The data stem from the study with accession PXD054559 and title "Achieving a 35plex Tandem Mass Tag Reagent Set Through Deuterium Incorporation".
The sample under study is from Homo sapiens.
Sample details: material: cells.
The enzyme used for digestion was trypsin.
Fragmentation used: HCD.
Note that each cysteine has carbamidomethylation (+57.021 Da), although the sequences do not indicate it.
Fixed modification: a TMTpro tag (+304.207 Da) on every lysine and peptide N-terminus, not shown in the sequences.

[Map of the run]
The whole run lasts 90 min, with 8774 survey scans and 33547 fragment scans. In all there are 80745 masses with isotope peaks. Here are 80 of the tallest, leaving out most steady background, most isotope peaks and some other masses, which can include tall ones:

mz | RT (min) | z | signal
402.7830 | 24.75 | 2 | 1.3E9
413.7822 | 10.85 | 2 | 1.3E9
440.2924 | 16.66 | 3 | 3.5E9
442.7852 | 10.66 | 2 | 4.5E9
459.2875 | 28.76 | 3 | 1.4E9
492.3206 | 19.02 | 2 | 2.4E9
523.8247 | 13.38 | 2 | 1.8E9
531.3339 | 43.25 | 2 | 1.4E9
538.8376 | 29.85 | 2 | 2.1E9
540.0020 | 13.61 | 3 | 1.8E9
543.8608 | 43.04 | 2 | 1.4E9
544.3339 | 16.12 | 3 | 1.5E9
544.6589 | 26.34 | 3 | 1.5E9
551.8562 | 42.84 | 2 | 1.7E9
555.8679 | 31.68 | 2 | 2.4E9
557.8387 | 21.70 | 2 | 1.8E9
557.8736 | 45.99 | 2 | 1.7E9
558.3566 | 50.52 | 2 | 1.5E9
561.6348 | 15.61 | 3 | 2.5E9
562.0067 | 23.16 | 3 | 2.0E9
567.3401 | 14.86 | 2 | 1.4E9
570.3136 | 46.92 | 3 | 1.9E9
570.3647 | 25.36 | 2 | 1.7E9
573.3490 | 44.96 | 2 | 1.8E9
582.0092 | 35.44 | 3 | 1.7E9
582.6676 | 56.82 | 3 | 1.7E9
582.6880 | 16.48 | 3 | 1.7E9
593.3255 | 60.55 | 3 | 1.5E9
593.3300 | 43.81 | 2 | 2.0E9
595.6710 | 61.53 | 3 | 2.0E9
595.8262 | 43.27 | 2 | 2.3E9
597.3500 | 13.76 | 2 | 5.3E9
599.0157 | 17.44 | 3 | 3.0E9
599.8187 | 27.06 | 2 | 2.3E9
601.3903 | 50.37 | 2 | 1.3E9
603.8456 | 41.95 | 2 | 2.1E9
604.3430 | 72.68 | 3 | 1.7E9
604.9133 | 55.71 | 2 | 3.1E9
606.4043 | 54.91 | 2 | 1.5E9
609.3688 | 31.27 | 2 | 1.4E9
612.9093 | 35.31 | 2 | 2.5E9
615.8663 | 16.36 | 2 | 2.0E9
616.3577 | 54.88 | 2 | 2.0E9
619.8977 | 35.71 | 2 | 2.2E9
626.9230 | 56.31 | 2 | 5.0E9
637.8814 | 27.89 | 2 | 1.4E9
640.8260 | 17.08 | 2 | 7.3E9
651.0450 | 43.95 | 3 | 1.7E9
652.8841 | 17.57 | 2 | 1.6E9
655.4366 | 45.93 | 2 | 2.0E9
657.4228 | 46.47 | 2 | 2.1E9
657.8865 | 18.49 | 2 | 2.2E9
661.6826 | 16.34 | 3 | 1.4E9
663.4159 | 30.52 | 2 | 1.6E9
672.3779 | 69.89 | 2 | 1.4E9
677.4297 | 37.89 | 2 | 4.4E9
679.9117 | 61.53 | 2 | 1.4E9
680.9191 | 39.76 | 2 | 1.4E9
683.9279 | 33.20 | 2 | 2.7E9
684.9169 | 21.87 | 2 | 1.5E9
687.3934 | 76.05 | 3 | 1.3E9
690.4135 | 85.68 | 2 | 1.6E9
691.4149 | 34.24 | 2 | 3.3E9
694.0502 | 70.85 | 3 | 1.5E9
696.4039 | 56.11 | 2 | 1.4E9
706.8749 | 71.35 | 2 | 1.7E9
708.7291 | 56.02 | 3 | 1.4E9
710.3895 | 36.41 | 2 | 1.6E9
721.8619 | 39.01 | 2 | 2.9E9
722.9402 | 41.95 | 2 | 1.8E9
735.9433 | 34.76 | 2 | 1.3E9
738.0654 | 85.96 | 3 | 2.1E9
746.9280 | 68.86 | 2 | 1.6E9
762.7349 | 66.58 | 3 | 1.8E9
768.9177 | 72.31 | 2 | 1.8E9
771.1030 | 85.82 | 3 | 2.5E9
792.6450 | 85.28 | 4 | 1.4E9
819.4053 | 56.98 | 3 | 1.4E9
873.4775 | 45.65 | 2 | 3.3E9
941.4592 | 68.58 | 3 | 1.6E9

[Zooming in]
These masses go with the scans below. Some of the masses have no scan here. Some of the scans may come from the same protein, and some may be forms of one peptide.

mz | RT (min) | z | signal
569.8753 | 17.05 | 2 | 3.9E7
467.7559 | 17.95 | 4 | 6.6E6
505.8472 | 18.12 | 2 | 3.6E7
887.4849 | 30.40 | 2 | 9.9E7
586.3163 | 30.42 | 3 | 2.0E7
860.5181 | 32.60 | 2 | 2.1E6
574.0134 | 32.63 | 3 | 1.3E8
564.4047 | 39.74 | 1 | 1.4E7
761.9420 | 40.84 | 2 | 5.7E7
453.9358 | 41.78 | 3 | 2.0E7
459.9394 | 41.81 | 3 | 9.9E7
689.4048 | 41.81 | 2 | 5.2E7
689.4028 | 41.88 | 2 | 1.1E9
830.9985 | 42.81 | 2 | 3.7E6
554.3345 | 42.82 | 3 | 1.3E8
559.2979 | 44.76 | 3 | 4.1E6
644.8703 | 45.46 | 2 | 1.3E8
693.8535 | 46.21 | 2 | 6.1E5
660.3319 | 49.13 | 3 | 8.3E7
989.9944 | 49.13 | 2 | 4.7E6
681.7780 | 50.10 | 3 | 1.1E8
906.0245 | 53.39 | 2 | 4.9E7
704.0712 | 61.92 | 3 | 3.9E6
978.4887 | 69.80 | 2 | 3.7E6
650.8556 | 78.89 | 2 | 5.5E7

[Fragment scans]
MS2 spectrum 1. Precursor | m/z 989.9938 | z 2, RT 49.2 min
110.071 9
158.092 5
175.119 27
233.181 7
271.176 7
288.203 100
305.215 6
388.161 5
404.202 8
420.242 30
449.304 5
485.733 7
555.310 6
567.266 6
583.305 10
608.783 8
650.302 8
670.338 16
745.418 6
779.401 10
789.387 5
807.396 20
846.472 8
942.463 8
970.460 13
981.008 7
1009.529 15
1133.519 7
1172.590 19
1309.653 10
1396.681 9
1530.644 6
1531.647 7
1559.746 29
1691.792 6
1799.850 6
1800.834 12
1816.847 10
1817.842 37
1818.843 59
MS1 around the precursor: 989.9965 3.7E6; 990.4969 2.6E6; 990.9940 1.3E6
Candidates:
* DYSHYYTTIQDLR (near certain, 99%)
Fragment matches: 175.12 y1 +R; 288.20 y2 +L; 745.42 y6; 846.47 y7 +T; 1009.53 y8 +Y; 1172.59 y9 +Y; 1309.65 y10 +H; 1396.68 y11 +S; 1559.75 y12 +Y; 420.24 b1 +D; 583.31 b2 +Y; 670.34 b3 +S; 807.40 b4 +H; 970.46 b5 +Y; 1133.52 b6 +Y; 567.27 b6++; 1691.79 b11; 158.09 y1-NH3; 271.18 y2-NH3; 789.39 b4-H2O; 608.78 b7-H2O++; 555.31 a2; 779.40 a4; 942.46 a5; 388.16 int. YSH; 110.07 imm(H); 305.22 cleaved tag

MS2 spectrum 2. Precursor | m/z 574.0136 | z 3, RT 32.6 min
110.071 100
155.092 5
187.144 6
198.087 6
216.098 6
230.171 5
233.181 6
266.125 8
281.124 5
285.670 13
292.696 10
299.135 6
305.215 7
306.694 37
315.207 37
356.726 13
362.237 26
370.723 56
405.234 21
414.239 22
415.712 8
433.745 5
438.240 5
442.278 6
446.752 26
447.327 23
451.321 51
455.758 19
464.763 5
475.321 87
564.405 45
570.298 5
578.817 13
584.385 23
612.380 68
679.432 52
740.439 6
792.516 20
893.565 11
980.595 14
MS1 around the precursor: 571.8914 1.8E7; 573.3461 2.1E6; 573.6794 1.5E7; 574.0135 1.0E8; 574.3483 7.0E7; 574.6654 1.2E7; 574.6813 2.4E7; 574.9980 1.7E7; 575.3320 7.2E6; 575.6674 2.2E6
Candidates:
* GIHQSTIDLK (near certain, 99%)
Fragment matches: 451.32 y1 +K; 564.41 y2 +L; 679.43 y3 +D; 792.52 y4 +I; 893.57 y5 +T; 980.60 y6 +S; 362.24 b1 +G; 475.32 b2 +I; 612.38 b3 +H; 306.69 b3++; 740.44 b4 +Q; 370.72 b4++; 414.24 b5++ +S; 464.76 b6++ +T; 578.82 b8++ +ID; 405.23 b5-H2O++; 455.76 b6-H2O++; 447.33 a2; 584.39 a3; 198.09 int. QS-H2O; 216.10 int. QS; 266.13 int. HQ; 110.07 imm(H); 305.22 cleaved tag

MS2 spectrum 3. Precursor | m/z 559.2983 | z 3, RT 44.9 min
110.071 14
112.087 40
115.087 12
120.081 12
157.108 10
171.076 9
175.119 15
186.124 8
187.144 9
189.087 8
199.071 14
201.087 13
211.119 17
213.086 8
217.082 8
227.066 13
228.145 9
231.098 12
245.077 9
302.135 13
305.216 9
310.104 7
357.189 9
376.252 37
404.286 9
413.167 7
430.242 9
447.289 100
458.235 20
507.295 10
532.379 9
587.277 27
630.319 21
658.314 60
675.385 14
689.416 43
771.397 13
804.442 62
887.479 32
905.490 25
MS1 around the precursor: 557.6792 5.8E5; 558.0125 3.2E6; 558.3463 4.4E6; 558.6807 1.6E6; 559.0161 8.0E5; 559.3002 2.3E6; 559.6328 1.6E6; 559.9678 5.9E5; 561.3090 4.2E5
Candidates:
* AALEDTLAETE(-18.01)AR (long shot, 30%)
* AALEDTLAET(-18.01)EAR (long shot, 25%)
Fragment matches for the first candidate: 175.12 y1 +R; 357.19 y3 +E(-18.01)A; 458.24 y4 +T; 587.28 y5 +E; 658.31 y6 +A; 771.40 y7 +L; 376.25 b1 +A; 447.29 b2 +A; 689.42 b4 +LE; 804.44 b5 +D; 905.49 b6 +T; 157.11 y1-H2O; 228.15 y2-H2O; 887.48 b6-H2O; 532.38 a3; 189.09 int. DT-CO; 199.07 int. DT-H2O; 201.09 int. AE; 213.09 int. TE(-18.01); 217.08 int. DT; 227.07 int. ED-H2O; 231.10 int. ET; 245.08 int. ED; 302.14 int. AET; 413.17 int. AETE(-18.01); 112.09 imm(R-NH3); 305.22 cleaved tag

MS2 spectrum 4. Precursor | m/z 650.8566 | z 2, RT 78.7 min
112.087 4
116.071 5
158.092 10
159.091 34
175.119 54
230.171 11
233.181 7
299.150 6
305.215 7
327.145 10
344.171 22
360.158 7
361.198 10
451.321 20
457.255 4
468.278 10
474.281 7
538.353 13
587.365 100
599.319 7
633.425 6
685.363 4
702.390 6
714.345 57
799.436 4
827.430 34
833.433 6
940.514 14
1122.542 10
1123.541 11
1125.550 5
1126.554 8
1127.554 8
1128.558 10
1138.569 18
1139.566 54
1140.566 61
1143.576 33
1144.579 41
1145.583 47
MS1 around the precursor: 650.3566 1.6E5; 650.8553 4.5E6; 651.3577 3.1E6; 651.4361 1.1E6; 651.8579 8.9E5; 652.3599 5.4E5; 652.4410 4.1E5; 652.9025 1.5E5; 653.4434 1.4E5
Candidates:
* YMDLLWR (near certain, 99%)
Fragment matches: 175.12 y1 +R; 361.20 y2 +W; 474.28 y3 +L; 587.37 y4 +L; 702.39 y5 +D; 833.43 y6 +M; 468.28 b1 +Y; 599.32 b2 +M; 714.35 b3 +D; 827.43 b4 +L; 940.51 b5 +L; 158.09 y1-NH3; 344.17 y2-NH3; 457.26 y3-NH3; 685.36 y5-NH3; 799.44 a4; 360.16 int. MDL; 112.09 imm(R-NH3); 159.09 imm(W); 305.22 cleaved tag

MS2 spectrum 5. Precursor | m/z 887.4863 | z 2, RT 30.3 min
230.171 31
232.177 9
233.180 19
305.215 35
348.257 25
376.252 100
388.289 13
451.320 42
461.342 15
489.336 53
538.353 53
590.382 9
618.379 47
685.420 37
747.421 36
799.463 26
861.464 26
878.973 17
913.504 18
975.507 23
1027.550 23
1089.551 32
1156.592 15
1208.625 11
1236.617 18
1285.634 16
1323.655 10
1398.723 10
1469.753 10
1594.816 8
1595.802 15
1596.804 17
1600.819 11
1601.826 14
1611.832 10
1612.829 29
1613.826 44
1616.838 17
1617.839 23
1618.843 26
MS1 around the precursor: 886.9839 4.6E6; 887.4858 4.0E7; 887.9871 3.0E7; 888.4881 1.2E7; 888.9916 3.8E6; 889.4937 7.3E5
Candidates:
* AIEENNNFSK (toss-up, 60%)
* ALEENNNFSK (toss-up, 40%)
Fragment matches for the first candidate: 451.32 y1 +K; 538.35 y2 +S; 685.42 y3 +F; 799.46 y4 +N; 913.50 y5 +N; 1027.55 y6 +N; 1156.59 y7 +E; 1285.63 y8 +E; 1398.72 y9 +I; 376.25 b1 +A; 489.34 b2 +I; 618.38 b3 +E; 747.42 b4 +E; 861.46 b5 +N; 975.51 b6 +N; 1089.55 b7 +N; 1236.62 b8 +F; 1323.66 b9 +S; 348.26 a1; 461.34 a2; 590.38 a3; 1208.63 a8; 878.97 prec-NH3++; 305.22 cleaved tag

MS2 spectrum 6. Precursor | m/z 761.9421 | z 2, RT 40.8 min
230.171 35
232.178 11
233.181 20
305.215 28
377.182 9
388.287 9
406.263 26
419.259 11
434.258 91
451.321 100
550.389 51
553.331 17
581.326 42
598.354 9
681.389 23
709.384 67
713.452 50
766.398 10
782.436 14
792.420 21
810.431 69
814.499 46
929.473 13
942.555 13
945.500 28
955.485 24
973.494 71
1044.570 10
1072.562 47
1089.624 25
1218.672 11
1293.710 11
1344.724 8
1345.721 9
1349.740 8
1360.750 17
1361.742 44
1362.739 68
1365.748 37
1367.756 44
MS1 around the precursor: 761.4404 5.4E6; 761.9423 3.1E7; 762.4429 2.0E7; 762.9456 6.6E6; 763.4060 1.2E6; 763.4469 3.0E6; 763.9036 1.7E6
Candidates:
* EFQTYVK (near certain, 99%)
Fragment matches: 451.32 y1 +K; 550.39 y2 +V; 713.45 y3 +Y; 814.50 y4 +T; 942.56 y5 +Q; 1089.62 y6 +F; 434.26 b1 +E; 581.33 b2 +F; 709.38 b3 +Q; 810.43 b4 +T; 973.49 b5 +Y; 1072.56 b6 +V; 792.42 b4-H2O; 955.49 b5-H2O; 406.26 a1; 553.33 a2; 681.39 a3; 782.44 a4; 945.50 a5; 1044.57 a6; 377.18 int. FQT; 305.22 cleaved tag

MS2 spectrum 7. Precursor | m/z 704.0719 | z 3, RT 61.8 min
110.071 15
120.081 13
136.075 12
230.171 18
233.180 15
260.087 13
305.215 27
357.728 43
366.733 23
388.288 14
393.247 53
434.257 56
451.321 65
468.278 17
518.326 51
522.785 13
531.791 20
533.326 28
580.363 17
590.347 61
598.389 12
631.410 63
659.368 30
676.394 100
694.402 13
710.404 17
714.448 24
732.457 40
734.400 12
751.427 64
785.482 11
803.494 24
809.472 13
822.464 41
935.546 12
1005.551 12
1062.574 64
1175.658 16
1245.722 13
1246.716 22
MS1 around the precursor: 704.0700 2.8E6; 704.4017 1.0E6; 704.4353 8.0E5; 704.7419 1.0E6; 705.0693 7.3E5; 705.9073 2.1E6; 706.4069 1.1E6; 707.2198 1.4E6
Candidates:
* GGVLTASDGLLAGNEK (near certain, 99%)
Fragment matches: 451.32 y1 +K; 580.36 y2 +E; 694.40 y3 +N; 751.43 y4 +G; 822.46 y5 +A; 935.55 y6 +L; 468.28 y6++; 518.33 b3 +GGV; 631.41 b4 +L; 732.46 b5 +T; 803.49 b6 +A; 1005.55 b8 +SD; 1062.57 b9 +G; 1175.66 b10 +L; 676.39 y3-H2O; 734.40 y4-NH3; 714.45 b5-H2O; 785.48 b6-H2O; 260.09 int. SDG; 305.22 cleaved tag

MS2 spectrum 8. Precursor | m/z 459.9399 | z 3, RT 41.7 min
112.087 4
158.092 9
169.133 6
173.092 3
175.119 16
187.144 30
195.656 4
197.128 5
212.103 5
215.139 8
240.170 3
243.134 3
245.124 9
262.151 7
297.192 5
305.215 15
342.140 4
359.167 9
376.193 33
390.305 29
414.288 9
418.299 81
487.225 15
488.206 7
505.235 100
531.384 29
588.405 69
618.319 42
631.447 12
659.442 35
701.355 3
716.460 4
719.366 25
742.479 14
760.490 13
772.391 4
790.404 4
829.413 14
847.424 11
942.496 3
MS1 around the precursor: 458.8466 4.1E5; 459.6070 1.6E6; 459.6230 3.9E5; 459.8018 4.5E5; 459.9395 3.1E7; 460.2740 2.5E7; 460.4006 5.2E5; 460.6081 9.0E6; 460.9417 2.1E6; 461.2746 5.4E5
Candidates:
* ILGATIENSR (near certain, 99%)
Fragment matches: 175.12 y1 +R; 262.15 y2 +S; 376.19 y3 +N; 505.24 y4 +E; 618.32 y5 +I; 719.37 y6 +T; 790.40 y7 +A; 847.42 y8 +G; 418.30 b1 +I; 531.38 b2 +L; 588.41 b3 +G; 659.44 b4 +A; 760.49 b5 +T; 158.09 y1-NH3; 245.12 y2-NH3; 359.17 y3-NH3; 487.23 y4-H2O; 488.21 y4-NH3; 701.36 y6-H2O; 772.39 y7-H2O; 829.41 y8-H2O; 942.50 y9-H2O; 742.48 b5-H2O; 390.31 a1; 631.45 a4; 173.09 int. AT; 187.14 int. TI-CO; 197.13 int. TI-H2O; 215.14 int. TI; 243.13 int. IE; 112.09 imm(R-NH3); 305.22 cleaved tag

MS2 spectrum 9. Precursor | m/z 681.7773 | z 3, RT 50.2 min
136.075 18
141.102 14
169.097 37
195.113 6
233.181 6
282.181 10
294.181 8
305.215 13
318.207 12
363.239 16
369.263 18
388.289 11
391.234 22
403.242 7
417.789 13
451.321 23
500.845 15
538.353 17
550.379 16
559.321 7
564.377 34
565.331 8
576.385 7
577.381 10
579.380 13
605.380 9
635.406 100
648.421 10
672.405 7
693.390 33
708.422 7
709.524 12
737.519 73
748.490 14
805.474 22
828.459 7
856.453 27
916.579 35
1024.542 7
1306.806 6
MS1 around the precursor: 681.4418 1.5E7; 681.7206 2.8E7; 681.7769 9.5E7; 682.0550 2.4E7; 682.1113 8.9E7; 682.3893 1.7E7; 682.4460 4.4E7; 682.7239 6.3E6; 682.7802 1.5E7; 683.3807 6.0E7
Candidates:
* KPPPVPALPSK (near certain, 99%)
Fragment matches: 451.32 y1 +K; 538.35 y2 +S; 635.41 y3 +P; 318.21 y3++; 748.49 y4 +L; 916.58 y6 +PA; 605.38 y9++ +PPV; 1306.81 y10 +P; 737.52 b1 +K; 369.26 b1++; 417.79 b2++ +P; 564.38 b5++ +PPV; 648.42 b7++ +PA; 709.52 a1; 141.10 int. PA-CO; 169.10 int. PA; 195.11 int. PP; 282.18 int. PAL; 294.18 int. PPV; 391.23 int. PPPV; 559.32 int. PPPVPA; 305.22 cleaved tag

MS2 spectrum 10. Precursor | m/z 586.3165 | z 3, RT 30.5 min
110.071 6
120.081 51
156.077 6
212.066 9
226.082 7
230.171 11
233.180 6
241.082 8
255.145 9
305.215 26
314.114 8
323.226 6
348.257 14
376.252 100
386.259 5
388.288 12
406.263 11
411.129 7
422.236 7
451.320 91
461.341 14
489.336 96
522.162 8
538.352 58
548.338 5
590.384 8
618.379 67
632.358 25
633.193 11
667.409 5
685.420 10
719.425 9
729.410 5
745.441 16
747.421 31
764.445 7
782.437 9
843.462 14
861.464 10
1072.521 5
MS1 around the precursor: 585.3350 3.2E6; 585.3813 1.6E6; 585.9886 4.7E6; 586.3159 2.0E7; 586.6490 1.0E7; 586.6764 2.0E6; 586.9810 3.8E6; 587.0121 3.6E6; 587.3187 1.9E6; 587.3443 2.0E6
Candidates:
* AIEENNN(-17.03)FSK (long shot, 35%)
* AIEENN(-17.03)NFSK (long shot, 20%)
* ALEENNN(-17.03)FSK (long shot, 15%)
Fragment matches for the first candidate: 451.32 y1 +K; 538.35 y2 +S; 685.42 y3 +F; 782.44 y4 +N(-17.03); 376.25 b1 +A; 489.34 b2 +I; 618.38 b3 +E; 747.42 b4 +E; 861.46 b5 +N; 1072.52 b7 +NN(-17.03); 667.41 y3-H2O; 729.41 b4-H2O; 348.26 a1; 461.34 a2; 590.38 a3; 719.43 a4; 212.07 int. NN(-17.03); 120.08 imm(F); 305.22 cleaved tag

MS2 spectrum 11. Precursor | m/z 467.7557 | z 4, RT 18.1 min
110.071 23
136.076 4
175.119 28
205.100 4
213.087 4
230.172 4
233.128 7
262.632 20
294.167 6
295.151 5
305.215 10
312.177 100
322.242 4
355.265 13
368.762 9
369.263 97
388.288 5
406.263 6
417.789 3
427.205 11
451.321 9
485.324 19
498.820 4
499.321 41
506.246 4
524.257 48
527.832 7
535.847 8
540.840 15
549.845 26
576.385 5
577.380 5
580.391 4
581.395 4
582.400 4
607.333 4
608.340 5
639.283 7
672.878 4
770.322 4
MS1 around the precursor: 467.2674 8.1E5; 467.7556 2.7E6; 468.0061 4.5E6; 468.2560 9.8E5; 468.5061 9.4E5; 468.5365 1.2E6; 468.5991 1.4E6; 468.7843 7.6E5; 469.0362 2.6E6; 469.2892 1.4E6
Candidates:
* KPYTMDPDHR (near certain, 99%)
Fragment matches: 175.12 y1 +R; 312.18 y2 +H; 427.21 y3 +D; 524.26 y4 +P; 262.63 y4++; 639.28 y5 +D; 770.32 y6 +M; 369.26 b1++ +K; 417.79 b2++ +P; 499.32 b3++ +Y; 549.85 b4++ +T; 672.88 b6++ +MD; 294.17 y2-H2O; 295.15 y2-NH3; 205.10 y3-H2O++; 506.25 y4-H2O; 540.84 b4-H2O++; 213.09 int. DP; 110.07 imm(H); 136.08 imm(Y); 305.22 cleaved tag

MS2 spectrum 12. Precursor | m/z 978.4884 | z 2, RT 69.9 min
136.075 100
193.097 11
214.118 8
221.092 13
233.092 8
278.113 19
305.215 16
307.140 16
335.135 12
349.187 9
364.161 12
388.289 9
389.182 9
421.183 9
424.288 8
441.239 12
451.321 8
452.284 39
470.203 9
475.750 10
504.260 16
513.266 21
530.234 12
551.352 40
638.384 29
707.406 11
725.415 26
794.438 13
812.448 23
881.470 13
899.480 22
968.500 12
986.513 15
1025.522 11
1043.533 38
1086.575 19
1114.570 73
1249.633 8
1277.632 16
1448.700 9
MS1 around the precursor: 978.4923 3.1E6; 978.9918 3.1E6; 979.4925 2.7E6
Candidates:
* FVSSSSSGAYGGGYGGVL (near certain, 99%)
Fragment matches: 452.28 b1 +F; 551.35 b2 +V; 638.38 b3 +S; 725.42 b4 +S; 812.45 b5 +S; 899.48 b6 +S; 986.51 b7 +S; 1043.53 b8 +G; 1114.57 b9 +A; 1277.63 b10 +Y; 1448.70 b13 +GGG; 707.41 b4-H2O; 794.44 b5-H2O; 881.47 b6-H2O; 968.50 b7-H2O; 1025.52 b8-H2O; 424.29 a1; 1086.58 a9; 1249.63 a10; 193.10 int. YG-CO; 214.12 int. GGV; 221.09 int. YG; 278.11 int. YGG; 335.14 int. YGGG; 136.08 imm(Y); 305.22 cleaved tag

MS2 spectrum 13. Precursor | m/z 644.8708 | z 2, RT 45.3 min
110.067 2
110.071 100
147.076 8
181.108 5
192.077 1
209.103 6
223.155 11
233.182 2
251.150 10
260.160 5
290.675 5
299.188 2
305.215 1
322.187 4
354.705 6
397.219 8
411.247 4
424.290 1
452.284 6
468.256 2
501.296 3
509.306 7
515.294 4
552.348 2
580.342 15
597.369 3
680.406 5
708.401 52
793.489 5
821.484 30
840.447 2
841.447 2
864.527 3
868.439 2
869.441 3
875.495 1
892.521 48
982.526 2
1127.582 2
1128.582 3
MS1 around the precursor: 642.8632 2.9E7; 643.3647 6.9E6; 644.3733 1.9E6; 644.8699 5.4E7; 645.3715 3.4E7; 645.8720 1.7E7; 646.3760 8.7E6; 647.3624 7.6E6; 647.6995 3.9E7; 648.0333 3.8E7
Candidates:
* FGAQLAHIQ (near certain, 99%)
Fragment matches: 147.08 y1 +Q; 260.16 y2 +I; 397.22 y3 +H; 468.26 y4 +A; 452.28 b1 +F; 509.31 b2 +G; 580.34 b3 +A; 708.40 b4 +Q; 821.48 b5 +L; 892.52 b6 +A; 515.29 b7++ +H; 875.50 b6-NH3; 424.29 a1; 552.35 a3; 680.41 a4; 793.49 a5; 864.53 a6; 181.11 int. AH-CO; 209.10 int. AH; 223.16 int. HI-CO; 251.15 int. HI; 322.19 int. LAH; 110.07 imm(H); 305.22 cleaved tag

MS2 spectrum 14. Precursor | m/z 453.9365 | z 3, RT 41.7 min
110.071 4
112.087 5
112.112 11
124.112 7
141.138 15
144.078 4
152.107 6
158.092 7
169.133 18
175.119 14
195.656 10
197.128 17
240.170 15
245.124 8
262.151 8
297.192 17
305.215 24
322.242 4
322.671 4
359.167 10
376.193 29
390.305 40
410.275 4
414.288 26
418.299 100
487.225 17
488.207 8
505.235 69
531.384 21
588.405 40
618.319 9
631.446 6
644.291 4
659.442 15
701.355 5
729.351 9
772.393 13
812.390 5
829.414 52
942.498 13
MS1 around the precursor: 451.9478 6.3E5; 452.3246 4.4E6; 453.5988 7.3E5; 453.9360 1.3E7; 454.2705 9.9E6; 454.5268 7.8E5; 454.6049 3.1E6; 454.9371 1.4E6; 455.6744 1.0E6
Relative to scan 8, the neutral mass is about 18.01 Da lighter. Recurring here: scan 8's b2, b3, b4, y1, y2, y3, y4 and y5. Moved by the same mass: scan 8's y6 to 701.36, y7 to 772.39, y8 to 829.41.
Candidates:
* ILGAT(-18.01)IENSR (very likely, 90%)
Fragment matches: 175.12 y1 +R; 262.15 y2 +S; 376.19 y3 +N; 505.24 y4 +E; 618.32 y5 +I; 701.36 y6 +T(-18.01); 772.39 y7 +A; 829.41 y8 +G; 942.50 y9 +L; 418.30 b1 +I; 531.38 b2 +L; 588.41 b3 +G; 659.44 b4 +A; 158.09 y1-NH3; 245.12 y2-NH3; 359.17 y3-NH3; 487.23 y4-H2O; 488.21 y4-NH3; 812.39 y8-NH3; 390.31 a1; 631.45 a4; 169.13 int. T(-18.01)I-CO; 197.13 int. T(-18.01)I; 112.09 imm(R-NH3); 305.22 cleaved tag

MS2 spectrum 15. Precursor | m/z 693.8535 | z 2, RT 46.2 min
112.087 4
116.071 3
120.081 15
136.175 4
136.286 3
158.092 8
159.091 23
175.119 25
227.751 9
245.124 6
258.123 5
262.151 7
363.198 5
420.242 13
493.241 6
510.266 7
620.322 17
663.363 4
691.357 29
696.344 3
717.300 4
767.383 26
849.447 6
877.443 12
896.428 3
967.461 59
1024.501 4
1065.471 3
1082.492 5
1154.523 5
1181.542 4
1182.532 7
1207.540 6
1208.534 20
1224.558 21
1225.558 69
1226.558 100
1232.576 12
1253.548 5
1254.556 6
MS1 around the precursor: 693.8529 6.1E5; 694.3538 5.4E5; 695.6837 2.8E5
Candidates:
* DAEAWFTSR (near certain, 99%)
Fragment matches: 175.12 y1 +R; 262.15 y2 +S; 363.20 y3 +T; 510.27 y4 +F; 696.34 y5 +W; 767.38 y6 +A; 896.43 y7 +E; 967.46 y8 +A; 420.24 b1 +D; 620.32 b3 +AE; 691.36 b4 +A; 877.44 b5 +W; 1024.50 b6 +F; 158.09 y1-NH3; 245.12 y2-NH3; 493.24 y4-NH3; 663.36 a4; 849.45 a5; 258.12 int. AW; 112.09 imm(R-NH3); 120.08 imm(F); 159.09 imm(W)

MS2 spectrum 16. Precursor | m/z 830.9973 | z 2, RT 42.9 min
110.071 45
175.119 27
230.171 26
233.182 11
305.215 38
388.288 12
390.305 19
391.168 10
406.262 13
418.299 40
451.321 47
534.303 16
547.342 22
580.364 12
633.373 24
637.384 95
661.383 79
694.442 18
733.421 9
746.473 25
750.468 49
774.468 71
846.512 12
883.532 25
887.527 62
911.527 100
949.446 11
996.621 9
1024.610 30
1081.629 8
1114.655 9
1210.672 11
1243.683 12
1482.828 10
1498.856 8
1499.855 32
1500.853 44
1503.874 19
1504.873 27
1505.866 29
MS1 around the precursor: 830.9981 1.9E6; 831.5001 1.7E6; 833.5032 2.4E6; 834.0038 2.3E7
Candidates:
* IENIHIGEK (near certain, 99%)
Fragment matches: 451.32 y1 +K; 580.36 y2 +E; 637.38 y3 +G; 750.47 y4 +I; 887.53 y5 +H; 1114.66 y7 +NI; 418.30 b1 +I; 547.34 b2 +E; 661.38 b3 +N; 774.47 b4 +I; 911.53 b5 +H; 1024.61 b6 +I; 1081.63 b7 +G; 1210.67 b8 +E; 390.31 a1; 746.47 a4; 883.53 a5; 996.62 a6; 110.07 imm(H); 305.22 cleaved tag

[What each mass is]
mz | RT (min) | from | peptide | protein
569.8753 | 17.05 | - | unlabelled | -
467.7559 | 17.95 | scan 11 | KPYTMDPDHR | AP3B1
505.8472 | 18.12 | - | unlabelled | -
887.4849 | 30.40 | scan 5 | AIEENNNFSK (I or L uncertain) | STMN1 (or a close relative)
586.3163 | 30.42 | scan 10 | AIEENNN(-17.03)FSK (only a guess) | STMN1 (or a close relative), if the peptide is right
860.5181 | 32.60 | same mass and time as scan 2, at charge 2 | GIHQSTIDLK | TRIM25
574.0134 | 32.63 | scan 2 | GIHQSTIDLK | TRIM25
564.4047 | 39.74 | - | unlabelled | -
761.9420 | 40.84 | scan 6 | EFQTYVK | AP3B1
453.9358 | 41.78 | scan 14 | ILGAT(-18.01)IENSR | KRT19 (or a close relative)
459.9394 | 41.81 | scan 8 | ILGATIENSR | KRT19 (or a close relative)
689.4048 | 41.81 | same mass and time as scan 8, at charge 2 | ILGATIENSR | KRT19 (or a close relative)
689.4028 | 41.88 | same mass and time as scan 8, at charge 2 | ILGATIENSR | KRT19 (or a close relative)
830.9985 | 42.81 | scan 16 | IENIHIGEK | AP3B1
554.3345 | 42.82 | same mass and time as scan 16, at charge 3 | IENIHIGEK | AP3B1
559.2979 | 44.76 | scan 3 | AALEDTLAETE(-18.01)AR (only a guess) | KRT19 (or a close relative), if the peptide is right
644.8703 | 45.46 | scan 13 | FGAQLAHIQ | KRT19 (or a close relative)
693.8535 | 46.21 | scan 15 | DAEAWFTSR | KRT19 (or a close relative)
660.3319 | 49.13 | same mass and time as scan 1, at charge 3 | DYSHYYTTIQDLR | KRT19 (or a close relative)
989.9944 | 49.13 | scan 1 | DYSHYYTTIQDLR | KRT19 (or a close relative)
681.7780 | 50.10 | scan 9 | KPPPVPALPSK | TRIM25
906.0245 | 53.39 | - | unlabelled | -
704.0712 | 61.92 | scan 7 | GGVLTASDGLLAGNEK | KRT19 (or a close relative)
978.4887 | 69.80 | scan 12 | FVSSSSSGAYGGGYGGVL | KRT19 (or a close relative)
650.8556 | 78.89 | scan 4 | YMDLLWR | NUP155

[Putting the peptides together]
- Scans 1, 7, 8, 12, 13, 14 and 15: 6 peptides of Keratin, type I cytoskeletal 19 (KRT19, P08727). These scans cover residues 52-81, 126-138, 141-150, 266-274 and 331-339 of its 400 residues. Scan 3 may belong here too.
- Scans 2 and 9: 2 peptides of E3 ubiquitin/ISG15 ligase TRIM25 (TRIM25, Q14258). These scans cover residues 336-345 and 392-402 of its 630 residues.
- Scans 6, 11 and 16: 3 peptides of AP-3 complex subunit beta-1 (AP3B1, O00203). These scans cover residues 289-298, 408-414 and 914-922 of its 1094 residues.